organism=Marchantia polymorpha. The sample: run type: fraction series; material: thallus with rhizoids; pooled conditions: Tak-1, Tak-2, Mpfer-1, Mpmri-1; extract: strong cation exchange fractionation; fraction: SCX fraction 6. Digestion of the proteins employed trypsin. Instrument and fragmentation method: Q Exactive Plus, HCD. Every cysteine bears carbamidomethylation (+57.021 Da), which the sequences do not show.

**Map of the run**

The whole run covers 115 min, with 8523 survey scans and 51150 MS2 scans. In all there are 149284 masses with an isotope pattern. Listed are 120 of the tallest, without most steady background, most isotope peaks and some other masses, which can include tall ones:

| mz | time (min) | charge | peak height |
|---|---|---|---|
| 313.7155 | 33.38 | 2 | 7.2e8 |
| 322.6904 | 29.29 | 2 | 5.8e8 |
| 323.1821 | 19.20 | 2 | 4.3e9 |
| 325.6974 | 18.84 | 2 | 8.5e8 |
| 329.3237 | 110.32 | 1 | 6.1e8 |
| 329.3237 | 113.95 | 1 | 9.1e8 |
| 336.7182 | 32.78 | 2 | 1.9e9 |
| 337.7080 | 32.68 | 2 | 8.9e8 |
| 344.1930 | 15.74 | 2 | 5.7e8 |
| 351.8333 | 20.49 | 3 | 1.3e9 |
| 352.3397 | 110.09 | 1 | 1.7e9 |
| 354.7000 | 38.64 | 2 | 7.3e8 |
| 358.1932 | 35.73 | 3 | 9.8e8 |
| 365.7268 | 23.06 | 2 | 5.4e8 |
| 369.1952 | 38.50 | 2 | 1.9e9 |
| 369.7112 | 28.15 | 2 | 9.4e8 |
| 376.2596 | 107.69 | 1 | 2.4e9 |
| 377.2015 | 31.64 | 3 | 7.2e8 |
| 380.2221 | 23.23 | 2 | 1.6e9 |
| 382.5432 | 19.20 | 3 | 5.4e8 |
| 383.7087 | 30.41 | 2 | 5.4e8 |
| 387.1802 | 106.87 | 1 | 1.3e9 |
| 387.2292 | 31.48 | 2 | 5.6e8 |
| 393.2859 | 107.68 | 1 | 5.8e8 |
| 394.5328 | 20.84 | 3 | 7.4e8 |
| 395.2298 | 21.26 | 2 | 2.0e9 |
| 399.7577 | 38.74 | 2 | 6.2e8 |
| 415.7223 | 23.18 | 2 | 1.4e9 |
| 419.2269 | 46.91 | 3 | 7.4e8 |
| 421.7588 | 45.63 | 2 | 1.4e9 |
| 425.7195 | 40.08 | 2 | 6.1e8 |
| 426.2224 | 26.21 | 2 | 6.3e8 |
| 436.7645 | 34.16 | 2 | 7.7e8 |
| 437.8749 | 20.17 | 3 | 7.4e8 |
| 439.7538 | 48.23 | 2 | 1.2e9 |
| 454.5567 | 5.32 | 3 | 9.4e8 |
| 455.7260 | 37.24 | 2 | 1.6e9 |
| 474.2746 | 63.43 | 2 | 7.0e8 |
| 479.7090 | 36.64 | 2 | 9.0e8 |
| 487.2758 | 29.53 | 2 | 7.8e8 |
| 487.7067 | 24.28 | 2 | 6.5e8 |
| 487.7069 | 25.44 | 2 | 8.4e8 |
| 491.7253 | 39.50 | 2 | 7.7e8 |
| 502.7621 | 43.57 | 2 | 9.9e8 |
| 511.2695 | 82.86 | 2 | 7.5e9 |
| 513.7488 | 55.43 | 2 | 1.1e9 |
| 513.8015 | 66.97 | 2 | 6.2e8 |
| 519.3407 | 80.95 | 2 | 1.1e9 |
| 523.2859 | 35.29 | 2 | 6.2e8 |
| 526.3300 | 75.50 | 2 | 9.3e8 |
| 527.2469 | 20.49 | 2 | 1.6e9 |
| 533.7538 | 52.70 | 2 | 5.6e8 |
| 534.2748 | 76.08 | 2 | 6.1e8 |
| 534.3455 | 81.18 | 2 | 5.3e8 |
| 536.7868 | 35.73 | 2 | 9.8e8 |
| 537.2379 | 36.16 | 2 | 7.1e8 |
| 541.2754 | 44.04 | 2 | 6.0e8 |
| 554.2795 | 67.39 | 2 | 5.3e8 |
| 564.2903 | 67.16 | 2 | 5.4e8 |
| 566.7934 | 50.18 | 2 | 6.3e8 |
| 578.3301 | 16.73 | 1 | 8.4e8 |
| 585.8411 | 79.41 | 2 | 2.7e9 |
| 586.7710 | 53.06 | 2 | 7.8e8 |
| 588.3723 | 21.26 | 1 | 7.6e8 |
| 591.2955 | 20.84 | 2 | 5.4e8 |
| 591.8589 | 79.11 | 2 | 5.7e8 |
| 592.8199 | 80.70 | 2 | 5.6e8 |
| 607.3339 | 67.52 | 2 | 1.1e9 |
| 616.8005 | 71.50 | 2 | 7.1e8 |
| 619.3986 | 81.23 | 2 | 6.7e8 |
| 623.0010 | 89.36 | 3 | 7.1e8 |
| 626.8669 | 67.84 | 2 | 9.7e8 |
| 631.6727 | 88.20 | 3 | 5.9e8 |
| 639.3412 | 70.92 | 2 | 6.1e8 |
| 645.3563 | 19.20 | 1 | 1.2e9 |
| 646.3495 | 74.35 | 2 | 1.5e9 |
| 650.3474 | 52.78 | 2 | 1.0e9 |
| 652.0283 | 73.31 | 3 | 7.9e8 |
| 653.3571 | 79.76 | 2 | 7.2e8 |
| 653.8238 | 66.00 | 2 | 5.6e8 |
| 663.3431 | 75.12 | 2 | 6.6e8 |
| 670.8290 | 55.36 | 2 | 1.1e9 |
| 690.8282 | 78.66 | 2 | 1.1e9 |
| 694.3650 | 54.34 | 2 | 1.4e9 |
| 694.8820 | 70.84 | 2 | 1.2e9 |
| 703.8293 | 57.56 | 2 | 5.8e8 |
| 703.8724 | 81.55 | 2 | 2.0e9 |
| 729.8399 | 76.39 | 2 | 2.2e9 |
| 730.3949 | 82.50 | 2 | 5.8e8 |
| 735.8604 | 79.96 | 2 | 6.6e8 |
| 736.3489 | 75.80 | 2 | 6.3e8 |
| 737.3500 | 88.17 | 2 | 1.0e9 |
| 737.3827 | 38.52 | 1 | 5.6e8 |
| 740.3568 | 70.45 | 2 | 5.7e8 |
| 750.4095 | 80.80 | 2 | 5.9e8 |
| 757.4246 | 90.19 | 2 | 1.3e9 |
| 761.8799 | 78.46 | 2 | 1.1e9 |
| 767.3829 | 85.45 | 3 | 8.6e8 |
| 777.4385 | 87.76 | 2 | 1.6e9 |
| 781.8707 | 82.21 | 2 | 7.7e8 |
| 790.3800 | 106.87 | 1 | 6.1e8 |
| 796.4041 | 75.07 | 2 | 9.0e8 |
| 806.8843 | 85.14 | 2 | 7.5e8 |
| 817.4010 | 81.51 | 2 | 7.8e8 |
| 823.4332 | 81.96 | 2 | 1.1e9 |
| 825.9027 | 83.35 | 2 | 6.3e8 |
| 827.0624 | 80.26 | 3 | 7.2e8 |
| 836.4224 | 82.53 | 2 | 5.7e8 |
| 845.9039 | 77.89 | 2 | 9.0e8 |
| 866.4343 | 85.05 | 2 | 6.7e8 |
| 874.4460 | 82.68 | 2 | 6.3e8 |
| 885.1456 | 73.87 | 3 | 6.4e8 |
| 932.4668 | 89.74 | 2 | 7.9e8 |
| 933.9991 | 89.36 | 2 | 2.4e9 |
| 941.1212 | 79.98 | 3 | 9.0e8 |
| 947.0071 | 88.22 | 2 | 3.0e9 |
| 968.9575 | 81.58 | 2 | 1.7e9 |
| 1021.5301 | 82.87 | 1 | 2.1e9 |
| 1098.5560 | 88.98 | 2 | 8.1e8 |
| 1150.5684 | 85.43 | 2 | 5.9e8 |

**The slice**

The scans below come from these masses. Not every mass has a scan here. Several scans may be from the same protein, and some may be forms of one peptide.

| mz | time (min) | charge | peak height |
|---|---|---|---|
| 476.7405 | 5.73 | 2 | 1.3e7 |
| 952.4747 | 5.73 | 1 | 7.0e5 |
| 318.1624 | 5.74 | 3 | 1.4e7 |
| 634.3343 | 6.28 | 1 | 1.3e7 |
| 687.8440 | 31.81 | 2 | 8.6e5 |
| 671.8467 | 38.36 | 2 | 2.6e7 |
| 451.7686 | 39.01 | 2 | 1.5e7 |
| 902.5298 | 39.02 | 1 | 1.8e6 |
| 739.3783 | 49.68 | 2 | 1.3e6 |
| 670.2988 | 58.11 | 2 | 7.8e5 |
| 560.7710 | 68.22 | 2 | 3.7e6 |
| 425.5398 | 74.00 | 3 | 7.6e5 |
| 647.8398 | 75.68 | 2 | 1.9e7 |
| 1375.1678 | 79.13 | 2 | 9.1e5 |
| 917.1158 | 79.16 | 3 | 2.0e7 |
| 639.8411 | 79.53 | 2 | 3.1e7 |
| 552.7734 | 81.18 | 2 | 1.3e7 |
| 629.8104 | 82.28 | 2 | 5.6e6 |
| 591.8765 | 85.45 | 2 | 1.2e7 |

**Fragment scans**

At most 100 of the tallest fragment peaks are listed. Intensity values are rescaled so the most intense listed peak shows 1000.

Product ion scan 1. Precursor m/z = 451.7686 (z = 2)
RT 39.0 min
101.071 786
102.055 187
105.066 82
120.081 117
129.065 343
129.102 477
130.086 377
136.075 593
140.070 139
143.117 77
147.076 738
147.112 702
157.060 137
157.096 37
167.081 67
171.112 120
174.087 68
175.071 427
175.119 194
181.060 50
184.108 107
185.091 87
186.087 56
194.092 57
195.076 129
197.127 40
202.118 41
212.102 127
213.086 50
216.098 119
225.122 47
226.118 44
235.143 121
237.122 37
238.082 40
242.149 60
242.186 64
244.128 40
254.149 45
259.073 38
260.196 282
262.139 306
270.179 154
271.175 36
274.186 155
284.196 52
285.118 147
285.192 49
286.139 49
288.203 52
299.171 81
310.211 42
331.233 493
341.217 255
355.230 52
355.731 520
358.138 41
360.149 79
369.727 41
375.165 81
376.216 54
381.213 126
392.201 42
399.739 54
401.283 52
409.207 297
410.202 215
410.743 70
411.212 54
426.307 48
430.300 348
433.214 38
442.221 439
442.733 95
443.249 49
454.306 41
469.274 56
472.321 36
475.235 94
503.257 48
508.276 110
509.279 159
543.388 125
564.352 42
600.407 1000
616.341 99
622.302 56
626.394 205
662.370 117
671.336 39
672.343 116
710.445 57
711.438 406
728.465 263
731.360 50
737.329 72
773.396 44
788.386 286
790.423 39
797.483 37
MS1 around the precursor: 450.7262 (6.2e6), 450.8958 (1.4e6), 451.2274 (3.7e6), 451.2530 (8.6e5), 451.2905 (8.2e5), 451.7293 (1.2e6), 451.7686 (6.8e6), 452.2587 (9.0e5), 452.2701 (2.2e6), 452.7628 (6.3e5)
First choice: SSQGIVALK
Certainty: very high
Other candidates: none
Peak annotations: y1 (147.112), y2 (260.196), y3 (331.233), y4 (430.300), y5 (543.388), y6 (600.407), y7 (728.465), b2 (175.071), b4 (360.149), y1-H2O (129.102), y1-NH3 (130.086), y2-H2O (242.186), y7-NH3 (711.438), y8-H2O (797.483), y8-NH3^2 (399.739), b2-H2O (157.060), b3-H2O (285.118), a2 (147.076), int. GIV (270.179), int. IVA (284.196), int. QGI (299.171), int. GIVA (341.217), Imm-Q (101.071)

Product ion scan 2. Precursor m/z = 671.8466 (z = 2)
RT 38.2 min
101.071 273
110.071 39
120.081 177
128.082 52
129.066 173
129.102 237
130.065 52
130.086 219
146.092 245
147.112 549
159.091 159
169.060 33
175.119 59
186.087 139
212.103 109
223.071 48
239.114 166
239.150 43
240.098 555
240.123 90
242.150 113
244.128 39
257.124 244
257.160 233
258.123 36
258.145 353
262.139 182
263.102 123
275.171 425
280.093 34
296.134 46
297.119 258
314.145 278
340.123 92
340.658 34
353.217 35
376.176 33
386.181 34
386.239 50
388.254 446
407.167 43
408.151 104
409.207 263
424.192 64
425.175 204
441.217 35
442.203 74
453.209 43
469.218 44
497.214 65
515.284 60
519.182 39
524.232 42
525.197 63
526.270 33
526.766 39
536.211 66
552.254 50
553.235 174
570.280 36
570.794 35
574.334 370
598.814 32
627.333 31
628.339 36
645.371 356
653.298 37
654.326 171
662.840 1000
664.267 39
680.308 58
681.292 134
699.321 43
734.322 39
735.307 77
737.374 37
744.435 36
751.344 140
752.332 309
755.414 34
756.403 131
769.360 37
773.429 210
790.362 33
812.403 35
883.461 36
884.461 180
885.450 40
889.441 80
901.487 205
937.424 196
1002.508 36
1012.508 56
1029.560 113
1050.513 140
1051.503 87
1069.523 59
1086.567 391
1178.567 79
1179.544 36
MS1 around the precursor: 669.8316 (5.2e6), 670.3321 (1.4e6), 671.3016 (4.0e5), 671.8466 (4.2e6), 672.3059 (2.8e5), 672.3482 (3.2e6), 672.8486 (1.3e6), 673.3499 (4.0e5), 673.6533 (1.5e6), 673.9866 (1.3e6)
First choice: QQGQQQAWLQK
Certainty: very high
Other candidates: none
Peak annotations: y1 (147.112), y2 (275.171), y3 (388.254), y4 (574.334), y5 (645.371), y6 (773.429), y7 (901.487), y9 (1086.567), b2 (257.124), b3 (314.145), b4 (442.203), b7 (769.360), y1-H2O (129.102), y1-NH3 (130.086), y2-H2O (257.160), y2-NH3 (258.145), y5-NH3 (628.339), y6-NH3 (756.403), y7-NH3 (884.461), b2-H2O (239.114), b2-NH3 (240.098), b3-H2O (296.134), b3-NH3 (297.119), b4-H2O (424.192), b4-NH3 (425.175), b5-H2O (552.254), b5-NH3 (553.235), b6-H2O (680.308), b6-NH3 (681.292), b7-H2O (751.344), b7-NH3 (752.332), b8-H2O (937.424), b9-H2O (1050.513), b9-NH3 (1051.503), b10-H2O (1178.567), b10-NH3 (1179.544), a1 (101.071), parent-H2O^2 (662.840), int. QG (186.087), int. LQ (242.150), int. AW (258.123), int. QAW (386.181), Imm-W (159.091)

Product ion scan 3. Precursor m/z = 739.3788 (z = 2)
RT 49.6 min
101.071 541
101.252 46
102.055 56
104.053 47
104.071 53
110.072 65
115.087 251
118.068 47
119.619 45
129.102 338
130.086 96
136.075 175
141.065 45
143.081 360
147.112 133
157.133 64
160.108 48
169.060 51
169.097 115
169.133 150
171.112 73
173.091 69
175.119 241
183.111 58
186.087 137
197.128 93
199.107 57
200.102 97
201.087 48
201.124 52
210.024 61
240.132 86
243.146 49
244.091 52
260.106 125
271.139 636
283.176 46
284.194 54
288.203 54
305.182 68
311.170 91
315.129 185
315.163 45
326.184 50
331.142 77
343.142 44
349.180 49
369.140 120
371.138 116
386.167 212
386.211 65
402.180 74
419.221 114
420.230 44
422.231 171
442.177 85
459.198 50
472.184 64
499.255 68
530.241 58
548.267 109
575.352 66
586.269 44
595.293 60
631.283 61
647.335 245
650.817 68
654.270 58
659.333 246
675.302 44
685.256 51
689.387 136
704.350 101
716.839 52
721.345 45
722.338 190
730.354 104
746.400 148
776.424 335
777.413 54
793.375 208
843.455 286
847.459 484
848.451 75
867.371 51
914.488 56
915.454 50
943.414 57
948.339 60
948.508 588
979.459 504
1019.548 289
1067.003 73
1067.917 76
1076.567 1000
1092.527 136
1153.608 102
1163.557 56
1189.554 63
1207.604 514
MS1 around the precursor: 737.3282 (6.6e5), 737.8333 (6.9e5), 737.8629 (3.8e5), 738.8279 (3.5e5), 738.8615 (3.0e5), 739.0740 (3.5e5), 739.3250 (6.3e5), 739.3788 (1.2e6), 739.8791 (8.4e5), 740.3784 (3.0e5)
First choice: AAQMGATASNSSLLR
Certainty: very high
Other candidates: none
Peak annotations: y1 (175.119), y2 (288.203), y5 (575.352), y6 (689.387), y7 (776.424), y8 (847.459), y9 (948.508), y10 (1019.548), y11 (1076.567), y12 (1207.604), b2 (143.081), b3 (271.139), b4 (402.180), b5 (459.198), b6 (530.241), b7 (631.283), y12-H2O^2 (595.293), y13-H2O^2 (659.333), b5-NH3 (442.177), a2 (115.087), a3 (243.146), int. AT (173.091), int. SL-H2O (183.111), int. AQ (200.102), int. SL (201.124), int. QM (260.106), int. AQM (331.142), Imm-Q (101.071), Imm-M (104.053)
Probably mixed in: ANEAIWATNTSSGR, charge 2, m/z 739.35; its peaks: b2 (186.087), b3 (315.129), b4 (386.167), y7 (722.338), y8 (793.375), y9 (979.459)

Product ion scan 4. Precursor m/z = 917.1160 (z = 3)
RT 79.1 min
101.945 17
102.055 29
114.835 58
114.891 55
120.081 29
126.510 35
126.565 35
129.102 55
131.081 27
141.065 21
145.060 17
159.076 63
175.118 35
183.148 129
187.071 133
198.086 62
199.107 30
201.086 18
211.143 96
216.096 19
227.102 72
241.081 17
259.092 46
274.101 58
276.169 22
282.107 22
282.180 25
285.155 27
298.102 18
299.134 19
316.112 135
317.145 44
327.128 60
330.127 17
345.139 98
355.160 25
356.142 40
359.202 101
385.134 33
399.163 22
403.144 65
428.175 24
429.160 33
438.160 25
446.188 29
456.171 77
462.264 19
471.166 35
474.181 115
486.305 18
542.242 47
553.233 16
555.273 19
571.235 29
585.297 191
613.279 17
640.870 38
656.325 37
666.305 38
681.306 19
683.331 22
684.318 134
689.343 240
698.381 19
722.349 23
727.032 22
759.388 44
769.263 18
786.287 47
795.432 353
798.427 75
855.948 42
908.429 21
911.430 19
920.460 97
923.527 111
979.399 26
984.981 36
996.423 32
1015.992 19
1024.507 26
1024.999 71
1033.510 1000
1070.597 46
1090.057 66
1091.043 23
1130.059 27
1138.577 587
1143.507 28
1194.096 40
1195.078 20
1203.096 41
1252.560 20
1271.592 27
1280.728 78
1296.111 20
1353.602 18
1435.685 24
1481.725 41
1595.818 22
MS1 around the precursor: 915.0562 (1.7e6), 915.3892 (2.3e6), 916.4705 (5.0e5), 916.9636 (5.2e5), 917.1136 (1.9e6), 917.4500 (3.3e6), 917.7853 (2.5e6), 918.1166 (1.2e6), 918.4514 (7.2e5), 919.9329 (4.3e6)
First choice: ASGEEPLPEEDSNNPLFKPIPEPSR
Certainty: very high
Other candidates: none
Peak annotations: y1 (175.118), y3 (359.202), y5 (585.297), y6 (698.381), y7 (795.432), y8 (923.527), y8^2 (462.264), y9 (1070.597), y11 (1280.728), y11^2 (640.870), y14^2 (798.427), y15^2 (855.948), y16^2 (920.460), y17^2 (984.981), y18^2 (1033.510), y19^2 (1090.057), y20^2 (1138.577), y21^2 (1203.096), b2 (159.076), b3 (216.096), b4 (345.139), b5 (474.181), b6 (571.235), b7 (684.318), y18-H2O^2 (1024.507), y18-NH3^2 (1024.999), y20-NH3^2 (1130.059), y21-H2O^2 (1194.096), b2-H2O (141.065), b3-H2O (198.086), b4-H2O (327.128), b5-H2O (456.171), b7-H2O (666.305), a2 (131.081), a4 (317.145), a5 (446.188), a7 (656.325), parent-NH3^3 (911.430), int. SG (145.060), int. PL-CO (183.148), int. GE (187.071), int. EP-CO (199.107), int. PL (211.143), int. EP (227.102), int. EE-H2O (241.081), int. EE (259.092), int. SGE (274.101), int. FK (276.169), int. GEE-H2O (298.102), int. GEE (316.112), int. EEP (356.142), int. SGEE (403.144), int. PEED (471.166), int. PLFK (486.305), int. PLPEED (681.306), Imm-E (102.055), Imm-F (120.081)

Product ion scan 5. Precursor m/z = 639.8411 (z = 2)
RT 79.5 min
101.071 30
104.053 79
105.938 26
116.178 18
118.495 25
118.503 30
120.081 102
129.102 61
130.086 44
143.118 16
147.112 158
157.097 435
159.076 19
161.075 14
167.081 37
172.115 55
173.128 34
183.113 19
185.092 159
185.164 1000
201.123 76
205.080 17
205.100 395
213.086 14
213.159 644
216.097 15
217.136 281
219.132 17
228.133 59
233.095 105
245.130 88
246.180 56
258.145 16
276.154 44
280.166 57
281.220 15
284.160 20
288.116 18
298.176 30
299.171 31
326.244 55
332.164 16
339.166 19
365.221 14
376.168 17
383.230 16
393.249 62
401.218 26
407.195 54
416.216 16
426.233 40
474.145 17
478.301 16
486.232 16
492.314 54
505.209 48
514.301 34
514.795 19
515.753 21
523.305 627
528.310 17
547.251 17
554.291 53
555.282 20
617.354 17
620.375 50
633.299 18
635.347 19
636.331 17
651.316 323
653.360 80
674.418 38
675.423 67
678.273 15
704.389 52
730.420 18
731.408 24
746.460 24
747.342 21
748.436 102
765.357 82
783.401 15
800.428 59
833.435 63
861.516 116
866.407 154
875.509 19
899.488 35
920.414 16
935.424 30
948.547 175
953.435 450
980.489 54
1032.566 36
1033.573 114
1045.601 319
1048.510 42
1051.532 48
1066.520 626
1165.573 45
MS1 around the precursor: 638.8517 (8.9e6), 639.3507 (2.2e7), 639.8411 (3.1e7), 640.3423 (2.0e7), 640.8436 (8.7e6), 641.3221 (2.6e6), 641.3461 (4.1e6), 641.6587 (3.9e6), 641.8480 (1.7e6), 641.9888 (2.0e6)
First choice: LVLSTNPFMEK
Certainty: very high
Other candidates: none
Peak annotations: y1 (147.112), y2 (276.154), y3 (407.195), y5 (651.316), y6 (765.357), y7 (866.407), y8 (953.435), y9 (1066.520), b2 (213.159), b3 (326.244), y1-H2O (129.102), y1-NH3 (130.086), y2-H2O (258.145), y5-H2O (633.299), y6-H2O (747.342), y8-H2O (935.424), y9-H2O (1048.510), a2 (185.164), int. LS-CO (173.128), int. LS-H2O (183.113), int. LS (201.123), int. TN (216.097), int. PF (245.130), int. PFM (376.168), int. LSTN (416.216), int. PFME (505.209), Imm-M (104.053), Imm-F (120.081)

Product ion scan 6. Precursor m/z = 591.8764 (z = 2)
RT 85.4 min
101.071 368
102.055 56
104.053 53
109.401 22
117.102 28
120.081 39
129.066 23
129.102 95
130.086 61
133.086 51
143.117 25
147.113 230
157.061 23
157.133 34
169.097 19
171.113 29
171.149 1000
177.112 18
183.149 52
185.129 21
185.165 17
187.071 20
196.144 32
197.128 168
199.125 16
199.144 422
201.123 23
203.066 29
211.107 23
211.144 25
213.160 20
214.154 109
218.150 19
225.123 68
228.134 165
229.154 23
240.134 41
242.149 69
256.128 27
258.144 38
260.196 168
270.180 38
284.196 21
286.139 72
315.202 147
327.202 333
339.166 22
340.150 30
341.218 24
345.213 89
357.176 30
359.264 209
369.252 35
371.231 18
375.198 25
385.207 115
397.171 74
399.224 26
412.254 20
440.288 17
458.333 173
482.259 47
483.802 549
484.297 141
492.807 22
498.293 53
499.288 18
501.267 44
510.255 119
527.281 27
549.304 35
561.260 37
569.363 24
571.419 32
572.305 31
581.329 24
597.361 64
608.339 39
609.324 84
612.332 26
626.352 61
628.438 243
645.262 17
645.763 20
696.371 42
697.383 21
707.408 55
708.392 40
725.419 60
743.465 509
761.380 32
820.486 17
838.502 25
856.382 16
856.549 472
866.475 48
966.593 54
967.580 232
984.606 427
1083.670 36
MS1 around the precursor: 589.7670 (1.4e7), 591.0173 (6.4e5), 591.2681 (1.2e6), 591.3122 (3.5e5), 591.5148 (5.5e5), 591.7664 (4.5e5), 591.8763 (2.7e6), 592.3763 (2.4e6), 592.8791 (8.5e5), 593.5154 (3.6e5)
First choice: VVQIDGLVVLK
Certainty: very high
Other candidates: none
Peak annotations: y1 (147.113), y2 (260.196), y3 (359.264), y4 (458.333), y5 (571.419), y6 (628.438), y7 (743.465), y8 (856.549), y9 (984.606), y9^2 (492.807), y10 (1083.670), b2 (199.144), b3 (327.202), b4 (440.288), b6 (612.332), b7 (725.419), y1-H2O (129.102), y1-NH3 (130.086), y9-H2O (966.593), y9-NH3 (967.580), y9-H2O^2 (483.802), y9-NH3^2 (484.297), b7-H2O (707.408), b7-NH3 (708.392), a2 (171.149), int. GL-CO (143.117), int. GL (171.113), int. LV-CO (185.165), int. LV (213.160), int. QI-CO (214.154), int. VQ (228.134), int. QI (242.149), int. GLV (270.180), int. IDG (286.139), int. VQI (341.218), int. QID (357.176), int. GLVV (369.252), int. DGLV (385.207), int. IDGL (399.224), Imm-Q (101.071)
Probably mixed in: SDLGLFGFPTK, charge 2, m/z 591.32; its peaks: b2 (203.066), y3 (345.213), y5 (549.304), y6 (696.371), y8 (866.475)

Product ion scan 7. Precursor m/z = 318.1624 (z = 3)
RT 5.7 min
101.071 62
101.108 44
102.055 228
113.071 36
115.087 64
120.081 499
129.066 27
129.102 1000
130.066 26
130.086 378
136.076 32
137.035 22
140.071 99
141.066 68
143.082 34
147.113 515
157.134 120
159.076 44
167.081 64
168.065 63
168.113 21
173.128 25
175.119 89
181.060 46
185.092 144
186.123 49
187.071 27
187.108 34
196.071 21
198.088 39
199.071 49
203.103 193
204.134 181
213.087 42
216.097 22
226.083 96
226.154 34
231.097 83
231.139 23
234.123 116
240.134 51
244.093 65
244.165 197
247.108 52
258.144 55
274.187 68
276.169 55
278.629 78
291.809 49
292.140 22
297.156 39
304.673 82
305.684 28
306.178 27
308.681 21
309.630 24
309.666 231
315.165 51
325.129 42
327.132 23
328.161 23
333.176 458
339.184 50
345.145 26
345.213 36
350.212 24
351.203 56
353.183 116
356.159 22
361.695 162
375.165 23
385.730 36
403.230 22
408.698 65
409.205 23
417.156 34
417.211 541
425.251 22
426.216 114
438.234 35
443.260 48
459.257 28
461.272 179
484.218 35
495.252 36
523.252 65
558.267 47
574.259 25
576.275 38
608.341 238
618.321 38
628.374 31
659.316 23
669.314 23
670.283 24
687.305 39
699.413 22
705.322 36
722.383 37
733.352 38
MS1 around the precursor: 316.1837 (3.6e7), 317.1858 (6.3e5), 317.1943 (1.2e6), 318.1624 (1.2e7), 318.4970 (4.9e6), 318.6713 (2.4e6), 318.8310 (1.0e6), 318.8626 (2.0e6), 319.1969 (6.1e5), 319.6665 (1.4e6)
First choice: TENFKGEK
Certainty: very high
Other candidates: none
Peak annotations: y1 (147.113), y3 (333.176), y4 (461.272), y4^2 (231.139), y5 (608.341), y5^2 (304.673), y6 (722.383), y6^2 (361.695), y7^2 (426.216), b2 (231.097), y1-H2O (129.102), y1-NH3 (130.086), y2-H2O (258.144), y2-NH3^2 (130.066), y3-H2O (315.165), y4-H2O (443.260), y6-NH3^2 (353.183), y7-H2O^2 (417.211), b2-H2O (213.087), b3-H2O (327.132), b6-H2O (659.316), a2 (203.103), int. GE-CO (159.076), int. KG (186.123), int. GE (187.071), int. EN-CO (216.097), int. EN-H2O (226.083), int. EN (244.093), int. FK (276.169), Imm-K (101.108), Imm-E (102.055), Imm-F (120.081)

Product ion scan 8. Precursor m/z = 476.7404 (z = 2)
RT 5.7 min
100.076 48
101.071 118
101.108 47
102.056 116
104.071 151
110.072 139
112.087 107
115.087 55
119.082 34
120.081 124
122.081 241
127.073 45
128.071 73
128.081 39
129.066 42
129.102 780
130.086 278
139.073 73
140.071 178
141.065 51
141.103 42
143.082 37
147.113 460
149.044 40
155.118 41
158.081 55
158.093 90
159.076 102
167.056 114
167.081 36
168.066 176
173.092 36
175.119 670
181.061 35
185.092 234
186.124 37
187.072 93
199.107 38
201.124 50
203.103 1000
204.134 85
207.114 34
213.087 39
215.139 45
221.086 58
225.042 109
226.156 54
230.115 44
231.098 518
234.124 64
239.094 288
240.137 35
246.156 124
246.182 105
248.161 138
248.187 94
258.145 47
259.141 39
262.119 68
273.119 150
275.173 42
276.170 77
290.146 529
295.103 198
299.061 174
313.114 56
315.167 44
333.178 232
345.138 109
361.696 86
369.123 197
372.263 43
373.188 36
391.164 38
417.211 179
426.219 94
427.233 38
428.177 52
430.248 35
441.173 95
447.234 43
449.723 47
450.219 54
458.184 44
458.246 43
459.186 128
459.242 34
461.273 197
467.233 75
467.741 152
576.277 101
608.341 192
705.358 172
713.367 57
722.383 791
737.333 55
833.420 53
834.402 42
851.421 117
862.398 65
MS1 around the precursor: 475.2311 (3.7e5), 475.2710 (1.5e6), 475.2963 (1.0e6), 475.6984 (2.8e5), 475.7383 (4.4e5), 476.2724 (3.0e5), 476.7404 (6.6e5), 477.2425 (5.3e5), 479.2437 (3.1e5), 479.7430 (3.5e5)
The same neutral mass as scan 7, at another charge and at about the same time. Recurring here: scan 7's b2, y1, y3, y4, y5, y6, y6^2 and y7^2.
First choice: TENFKGEK
Certainty: very high
Other candidates: none
Peak annotations: y1 (147.113), y3 (333.178), y4 (461.273), y5 (608.341), y6 (722.383), y6^2 (361.696), y7 (851.421), y7^2 (426.219), b2 (231.098), b3 (345.138), y1-H2O (129.102), y1-NH3 (130.086), y2-H2O (258.145), y3-H2O (315.167), y6-NH3 (705.358), y7-H2O (833.420), y7-NH3 (834.402), y7-H2O^2 (417.211), b2-H2O (213.087), a2 (203.103), parent-H2O^2 (467.741), int. ENF (391.164), int. NFKG (447.234), Imm-K (101.108), Imm-E (102.056), Imm-F (120.081)

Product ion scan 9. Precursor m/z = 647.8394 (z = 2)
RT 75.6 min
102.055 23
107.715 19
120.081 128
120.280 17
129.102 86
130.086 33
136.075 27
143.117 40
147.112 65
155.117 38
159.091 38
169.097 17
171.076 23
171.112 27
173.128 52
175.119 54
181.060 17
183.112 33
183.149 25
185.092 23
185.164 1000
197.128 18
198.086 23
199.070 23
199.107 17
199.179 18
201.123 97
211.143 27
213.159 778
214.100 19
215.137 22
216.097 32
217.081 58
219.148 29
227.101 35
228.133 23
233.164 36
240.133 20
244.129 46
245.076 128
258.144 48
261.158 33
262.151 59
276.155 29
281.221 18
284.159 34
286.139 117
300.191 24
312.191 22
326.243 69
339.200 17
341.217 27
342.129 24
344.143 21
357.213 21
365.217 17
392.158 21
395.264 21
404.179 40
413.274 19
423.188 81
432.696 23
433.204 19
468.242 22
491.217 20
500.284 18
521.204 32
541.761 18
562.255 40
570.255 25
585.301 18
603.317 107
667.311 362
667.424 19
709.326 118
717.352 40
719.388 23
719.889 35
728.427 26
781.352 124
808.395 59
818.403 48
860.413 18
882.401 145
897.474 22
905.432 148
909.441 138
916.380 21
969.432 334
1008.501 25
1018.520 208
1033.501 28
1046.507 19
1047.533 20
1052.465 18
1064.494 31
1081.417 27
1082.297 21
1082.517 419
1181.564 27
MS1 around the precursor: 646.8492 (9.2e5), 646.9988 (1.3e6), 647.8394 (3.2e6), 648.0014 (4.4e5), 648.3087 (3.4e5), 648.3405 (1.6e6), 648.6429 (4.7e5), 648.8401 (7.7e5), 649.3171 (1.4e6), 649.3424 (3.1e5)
Against scan 5, this peptide measures about 16.00 Da heavier. The peaks in common include that scan's b2, b3, y1 and y2. Moved by the same mass: that scan's y3 to 423.188, y5 to 667.311, y6 to 781.352, y7 to 882.401, y8 to 969.432.
First choice: LVLSTNPFM(ox)EK
Certainty: very high
Other candidates: none
Peak annotations: y1 (147.112), y2 (276.155), y3 (423.188), y4 (570.255), y5 (667.311), y6 (781.352), y7 (882.401), y8 (969.432), y9 (1082.517), y9^2 (541.761), b2 (213.159), b3 (326.243), b4 (413.274), y1-H2O (129.102), y1-NH3 (130.086), y2-H2O (258.144), y6-CH4SO (717.352), y7-CH4SO (818.403), y7-H2O^2 (432.696), y8-CH4SO (905.432), y9-CH4SO (1018.520), b4-H2O (395.264), a2 (185.164), int. LS-CO (173.128), int. LS-H2O (183.112), int. TN-H2O (198.086), int. LS (201.123), int. TN (216.097), int. VLS (300.191), int. PFM(ox)E (521.204), Imm-E (102.055), Imm-F (120.081)

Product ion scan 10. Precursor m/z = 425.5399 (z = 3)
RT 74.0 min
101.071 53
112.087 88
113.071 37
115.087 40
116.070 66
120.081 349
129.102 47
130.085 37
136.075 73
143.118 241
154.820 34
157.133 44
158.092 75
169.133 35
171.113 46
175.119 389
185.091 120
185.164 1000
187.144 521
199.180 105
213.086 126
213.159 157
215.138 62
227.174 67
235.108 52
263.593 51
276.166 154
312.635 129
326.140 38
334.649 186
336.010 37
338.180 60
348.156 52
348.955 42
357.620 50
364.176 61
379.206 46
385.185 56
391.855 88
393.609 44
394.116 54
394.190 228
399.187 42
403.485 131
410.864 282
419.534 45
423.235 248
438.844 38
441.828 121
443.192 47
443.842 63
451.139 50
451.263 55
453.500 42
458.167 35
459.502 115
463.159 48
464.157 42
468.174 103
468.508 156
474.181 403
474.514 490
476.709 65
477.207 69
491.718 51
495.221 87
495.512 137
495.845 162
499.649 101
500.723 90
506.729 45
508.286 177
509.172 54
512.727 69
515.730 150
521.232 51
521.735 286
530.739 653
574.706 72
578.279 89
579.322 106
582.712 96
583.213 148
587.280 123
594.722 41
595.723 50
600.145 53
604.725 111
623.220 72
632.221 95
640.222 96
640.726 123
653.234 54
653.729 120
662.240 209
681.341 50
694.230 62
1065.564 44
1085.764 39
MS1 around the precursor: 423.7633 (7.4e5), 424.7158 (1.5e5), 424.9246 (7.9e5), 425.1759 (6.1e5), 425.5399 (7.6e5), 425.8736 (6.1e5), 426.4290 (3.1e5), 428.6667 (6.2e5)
First choice: LTDAFM(ox)ELYR
Certainty: high
Other candidates: none
Peak annotations: y1 (175.119), y2 (338.180), y3 (451.263), y5^2 (364.176), y8^2 (530.739), b2 (215.138), y1-NH3 (158.092), y8-H2O^2 (521.735), a2 (187.144), parent-H2O^3 (419.534), Imm-R-NH3 (112.087), Imm-F (120.081), Imm-Y (136.075)

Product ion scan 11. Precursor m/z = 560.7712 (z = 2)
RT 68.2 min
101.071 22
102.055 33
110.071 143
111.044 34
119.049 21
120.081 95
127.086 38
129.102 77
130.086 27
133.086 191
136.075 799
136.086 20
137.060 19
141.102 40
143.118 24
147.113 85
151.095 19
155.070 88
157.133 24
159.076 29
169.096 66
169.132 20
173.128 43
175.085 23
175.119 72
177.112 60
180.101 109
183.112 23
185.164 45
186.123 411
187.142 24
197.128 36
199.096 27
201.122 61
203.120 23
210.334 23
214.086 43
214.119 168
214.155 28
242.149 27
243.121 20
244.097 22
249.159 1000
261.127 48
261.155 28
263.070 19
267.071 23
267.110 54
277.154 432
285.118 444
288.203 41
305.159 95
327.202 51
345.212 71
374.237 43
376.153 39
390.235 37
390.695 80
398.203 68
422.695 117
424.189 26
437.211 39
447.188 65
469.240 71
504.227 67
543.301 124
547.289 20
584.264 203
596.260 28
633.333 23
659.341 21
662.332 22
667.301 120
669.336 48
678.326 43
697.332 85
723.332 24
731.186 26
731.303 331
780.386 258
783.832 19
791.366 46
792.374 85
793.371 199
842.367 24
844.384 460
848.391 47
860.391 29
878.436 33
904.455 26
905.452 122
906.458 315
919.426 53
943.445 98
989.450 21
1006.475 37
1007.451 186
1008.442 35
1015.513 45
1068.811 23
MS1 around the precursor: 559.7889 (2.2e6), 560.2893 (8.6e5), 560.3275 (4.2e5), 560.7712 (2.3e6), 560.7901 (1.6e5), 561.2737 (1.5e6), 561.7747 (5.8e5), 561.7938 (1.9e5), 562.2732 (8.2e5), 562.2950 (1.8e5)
First choice: IYLM(ox)DALHE
Certainty: very high
Other candidates: none
Peak annotations: y2 (285.118), y3 (398.203), y4 (469.240), y5 (584.264), y6 (731.303), y7 (844.384), y7^2 (422.695), y8 (1007.451), y8^2 (504.227), b2 (277.154), b3 (390.235), b6 (723.332), y2-H2O (267.110), y6-CH4SO (667.301), y7-CH4SO (780.386), y7-CH4SO^2 (390.695), y8-CH4SO (943.445), b6-CH4SO (659.341), a2 (249.159), int. LM(ox) (261.127), int. M(ox)D (263.070), int. LM(ox)D (376.153), int. YLM(ox) (424.189), int. DALH (437.211), int. LM(ox)DA (447.188), Imm-E (102.055), Imm-H (110.071), Imm-Y (136.075)

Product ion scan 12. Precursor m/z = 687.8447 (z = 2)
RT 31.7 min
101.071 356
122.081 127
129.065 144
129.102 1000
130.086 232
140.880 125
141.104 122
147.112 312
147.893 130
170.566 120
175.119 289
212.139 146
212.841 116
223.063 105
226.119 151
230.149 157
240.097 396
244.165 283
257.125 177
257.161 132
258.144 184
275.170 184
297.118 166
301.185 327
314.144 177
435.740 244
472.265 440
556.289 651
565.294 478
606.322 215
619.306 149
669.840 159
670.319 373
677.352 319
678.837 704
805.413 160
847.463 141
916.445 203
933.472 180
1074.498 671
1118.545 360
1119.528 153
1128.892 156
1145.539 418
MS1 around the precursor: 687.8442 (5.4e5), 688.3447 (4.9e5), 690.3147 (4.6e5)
Compared with scan 2, the neutral mass is about 32.00 Da heavier. Shared peaks include that scan's b2, b3, y1 and y2. Moved by the same mass: that scan's y4 to 606.322, y5 to 677.352, y6 to 805.413, y7 to 933.472, y9 to 1118.545.
First choice: QQGQQQAW(diox)LQK
Certainty: high
Other candidates: none
Peak annotations: y1 (147.112), y2 (275.170), y4 (606.322), y5 (677.352), y6 (805.413), y7 (933.472), y9 (1118.545), b2 (257.125), b3 (314.144), y1-H2O (129.102), y1-NH3 (130.086), y2-H2O (257.161), y2-NH3 (258.144), y7-NH3 (916.445), b2-NH3 (240.097), b3-NH3 (297.118), a1 (101.071), parent-H2O^2 (678.837)

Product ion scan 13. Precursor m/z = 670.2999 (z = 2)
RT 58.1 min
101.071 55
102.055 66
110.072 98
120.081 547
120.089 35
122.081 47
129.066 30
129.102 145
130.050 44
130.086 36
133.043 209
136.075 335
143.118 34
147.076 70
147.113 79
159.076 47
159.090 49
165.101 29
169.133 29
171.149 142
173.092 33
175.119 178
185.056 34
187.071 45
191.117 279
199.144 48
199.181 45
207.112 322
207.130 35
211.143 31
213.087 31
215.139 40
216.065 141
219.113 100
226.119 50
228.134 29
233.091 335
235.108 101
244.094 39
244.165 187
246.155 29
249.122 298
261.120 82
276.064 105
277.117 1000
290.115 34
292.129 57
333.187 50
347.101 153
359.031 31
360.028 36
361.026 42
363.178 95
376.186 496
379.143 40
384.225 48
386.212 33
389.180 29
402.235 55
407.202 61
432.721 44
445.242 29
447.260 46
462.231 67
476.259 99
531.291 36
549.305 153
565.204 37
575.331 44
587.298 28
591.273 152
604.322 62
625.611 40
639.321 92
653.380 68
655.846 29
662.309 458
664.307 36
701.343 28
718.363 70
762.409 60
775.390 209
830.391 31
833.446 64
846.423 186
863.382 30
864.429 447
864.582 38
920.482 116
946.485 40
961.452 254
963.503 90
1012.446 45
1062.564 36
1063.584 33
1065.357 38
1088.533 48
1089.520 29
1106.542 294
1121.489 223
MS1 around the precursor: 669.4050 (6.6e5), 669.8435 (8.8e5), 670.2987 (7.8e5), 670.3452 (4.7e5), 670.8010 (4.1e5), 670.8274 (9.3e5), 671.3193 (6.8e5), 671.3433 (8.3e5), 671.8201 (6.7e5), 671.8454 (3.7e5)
First choice: AFCDALAEESAR
Certainty: very high
Other candidates: none
Peak annotations: y1 (175.119), y2 (246.155), y3 (333.187), y4 (462.231), y5 (591.273), y6 (662.309), y7 (775.390), y8 (846.423), y9 (961.452), y10 (1121.489), b2 (219.113), b3 (379.143), b5 (565.204), a2 (191.117), int. CDA (347.101), Imm-E (102.055), Imm-F (120.081), Imm-C(cam) (133.043)

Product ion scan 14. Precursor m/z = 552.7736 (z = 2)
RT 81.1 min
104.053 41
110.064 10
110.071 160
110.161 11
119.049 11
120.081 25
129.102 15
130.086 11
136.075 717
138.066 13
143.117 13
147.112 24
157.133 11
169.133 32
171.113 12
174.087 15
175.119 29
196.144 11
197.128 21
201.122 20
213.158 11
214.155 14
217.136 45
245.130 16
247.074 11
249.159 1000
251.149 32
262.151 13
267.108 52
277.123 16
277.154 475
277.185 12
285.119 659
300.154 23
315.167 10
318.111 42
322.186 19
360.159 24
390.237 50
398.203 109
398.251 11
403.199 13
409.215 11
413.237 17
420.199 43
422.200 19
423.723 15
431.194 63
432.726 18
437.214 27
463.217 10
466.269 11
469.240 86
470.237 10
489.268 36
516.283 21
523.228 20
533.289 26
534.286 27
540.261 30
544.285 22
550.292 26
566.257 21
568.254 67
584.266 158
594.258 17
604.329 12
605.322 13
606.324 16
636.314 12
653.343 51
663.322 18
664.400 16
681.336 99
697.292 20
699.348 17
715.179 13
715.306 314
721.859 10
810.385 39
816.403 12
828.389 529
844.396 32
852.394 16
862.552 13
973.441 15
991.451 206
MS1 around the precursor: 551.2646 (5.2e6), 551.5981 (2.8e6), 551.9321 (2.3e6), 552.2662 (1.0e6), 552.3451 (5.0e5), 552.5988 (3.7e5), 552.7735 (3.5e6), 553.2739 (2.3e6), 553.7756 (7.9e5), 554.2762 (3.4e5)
Against scan 11, this peptide measures about 16.00 Da lighter. Recurring here: that scan's b2, b3, y2, y3, y4 and y5. Shifted by that mass: that scan's y6 to 715.306, y7 to 828.389, y8 to 991.451.
First choice: IYLMDALHE
Certainty: very high
Other candidates: none
Peak annotations: y2 (285.119), y3 (398.203), y4 (469.240), y5 (584.266), y6 (715.306), y7 (828.389), y8 (991.451), b2 (277.154), b3 (390.237), y2-H2O (267.108), y5-H2O (566.257), y6-H2O (697.292), y7-H2O (810.385), y8-H2O (973.441), b8-H2O^2 (470.237), a2 (249.159), int. LM-CO (217.136), int. LM (245.130), int. MD (247.074), int. LH (251.149), int. DAL (300.154), int. MDA (318.111), int. ALH (322.186), int. LMD (360.159), int. LMDA (431.194), int. DALH (437.214), Imm-M (104.053), Imm-H (110.071), Imm-Y (136.075)

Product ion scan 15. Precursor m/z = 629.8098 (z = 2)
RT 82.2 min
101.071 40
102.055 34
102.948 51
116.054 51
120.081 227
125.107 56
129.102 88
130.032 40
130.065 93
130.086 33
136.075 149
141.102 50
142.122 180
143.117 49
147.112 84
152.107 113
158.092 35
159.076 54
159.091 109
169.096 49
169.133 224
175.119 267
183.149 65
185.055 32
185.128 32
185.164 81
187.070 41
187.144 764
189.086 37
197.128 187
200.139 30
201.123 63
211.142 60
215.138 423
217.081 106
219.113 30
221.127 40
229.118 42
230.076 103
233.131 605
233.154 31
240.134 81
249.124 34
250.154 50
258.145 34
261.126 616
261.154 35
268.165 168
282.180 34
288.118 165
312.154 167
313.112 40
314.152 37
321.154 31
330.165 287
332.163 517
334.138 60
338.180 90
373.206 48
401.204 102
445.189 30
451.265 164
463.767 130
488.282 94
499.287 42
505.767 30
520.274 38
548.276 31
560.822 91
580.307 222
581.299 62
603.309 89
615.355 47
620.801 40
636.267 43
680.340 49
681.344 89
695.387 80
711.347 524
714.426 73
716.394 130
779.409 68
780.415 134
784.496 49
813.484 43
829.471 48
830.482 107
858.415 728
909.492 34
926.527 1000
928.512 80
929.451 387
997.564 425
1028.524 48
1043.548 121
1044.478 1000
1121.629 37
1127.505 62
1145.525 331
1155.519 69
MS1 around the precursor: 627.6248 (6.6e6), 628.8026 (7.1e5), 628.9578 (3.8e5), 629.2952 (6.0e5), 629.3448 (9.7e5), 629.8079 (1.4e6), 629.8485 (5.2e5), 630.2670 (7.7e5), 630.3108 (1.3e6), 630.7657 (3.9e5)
Compared with scan 10, this peptide measures about 15.99 Da lighter. Shared peaks include that scan's b2, y1, y2 and y3.
First choice: LTDAFMELYR
Certainty: very high
Other candidates: none
Peak annotations: y1 (175.119), y2 (338.180), y3 (451.265), y4 (580.307), y5 (711.347), y6 (858.415), y7 (929.451), y8 (1044.478), y9 (1145.525), b2 (215.138), b3 (330.165), b4 (401.204), y1-NH3 (158.092), y2-NH3 (321.154), y9-H2O (1127.505), b2-H2O (197.128), b3-H2O (312.154), a2 (187.144), a4 (373.206), parent-H2O^2 (620.801), int. DA-CO (159.076), int. DA (187.070), int. TD-CO (189.086), int. TD (217.081), int. AF (219.113), int. TDA (288.118), int. DAF (334.138), Imm-E (102.055), Imm-F (120.081), Imm-Y (136.075)
Probably mixed in: M(ox)IAPIIDELAR, charge 2, m/z 629.35; its peaks: b2 (261.126), b3 (332.163), y4 (488.282), y5 (603.309), y6 (716.394), y7 (829.471), y8 (926.527), y9 (997.564)

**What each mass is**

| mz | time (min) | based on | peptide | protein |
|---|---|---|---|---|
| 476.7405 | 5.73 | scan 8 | TENFKGEK | Eukaryotic translation initiation factor 3 subunit H (A0A176W616) |
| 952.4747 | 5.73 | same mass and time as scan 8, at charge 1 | TENFKGEK | Eukaryotic translation initiation factor 3 subunit H (A0A176W616) |
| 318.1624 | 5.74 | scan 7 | TENFKGEK | Eukaryotic translation initiation factor 3 subunit H (A0A176W616) |
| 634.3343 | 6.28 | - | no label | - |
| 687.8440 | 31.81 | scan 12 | QQGQQQAW(diox)LQK | Eukaryotic translation initiation factor 3 subunit H (A0A176W616) |
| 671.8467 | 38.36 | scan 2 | QQGQQQAWLQK | Eukaryotic translation initiation factor 3 subunit H (A0A176W616) |
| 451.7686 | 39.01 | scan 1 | SSQGIVALK | Eukaryotic translation initiation factor 3 subunit H (A0A176W616) |
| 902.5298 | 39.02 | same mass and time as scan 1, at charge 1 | SSQGIVALK | Eukaryotic translation initiation factor 3 subunit H (A0A176W616) |
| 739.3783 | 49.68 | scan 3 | AAQMGATASNSSLLR | C2H2-type domain-containing protein (A0A176WC35) |
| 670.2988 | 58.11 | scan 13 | AFCDALAEESAR | C2H2-type domain-containing protein (A0A176WC35) |
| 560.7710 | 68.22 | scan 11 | IYLM(ox)DALHE | Eukaryotic translation initiation factor 3 subunit H (A0A176W616) |
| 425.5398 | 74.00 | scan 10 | LTDAFM(ox)ELYR | Eukaryotic translation initiation factor 3 subunit H (A0A176W616) |
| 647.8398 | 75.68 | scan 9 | LVLSTNPFM(ox)EK | Eukaryotic translation initiation factor 3 subunit H (A0A176W616) |
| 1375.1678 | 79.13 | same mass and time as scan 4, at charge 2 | ASGEEPLPEEDSNNPLFKPIPEPSR | Eukaryotic translation initiation factor 3 subunit H (A0A176W616) |
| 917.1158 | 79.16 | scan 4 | ASGEEPLPEEDSNNPLFKPIPEPSR | Eukaryotic translation initiation factor 3 subunit H (A0A176W616) |
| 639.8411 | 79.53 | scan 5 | LVLSTNPFMEK | Eukaryotic translation initiation factor 3 subunit H (A0A176W616) |
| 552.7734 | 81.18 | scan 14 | IYLMDALHE | Eukaryotic translation initiation factor 3 subunit H (A0A176W616) |
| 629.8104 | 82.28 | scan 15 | LTDAFMELYR | Eukaryotic translation initiation factor 3 subunit H (A0A176W616) |
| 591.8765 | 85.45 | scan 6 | VVQIDGLVVLK | Eukaryotic translation initiation factor 3 subunit H (A0A176W616) |

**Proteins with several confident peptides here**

- Scans 1, 2, 4, 5, 6, 7, 8, 9, 10, 11, 12, 14 and 15: 8 peptides of Eukaryotic translation initiation factor 3 subunit H (AXG93_2520s1220, A0A176W616). These scans cover residues 68-78, 188-196, 200-217, 263-273, 302-312, 322-346 and 374-382 of its 382 residues.
- Scans 3 and 13: 2 peptides of C2H2-type domain-containing protein (AXG93_509s1280, A0A176WC35). These scans cover residues 315-326 and 614-628 of its 902 residues.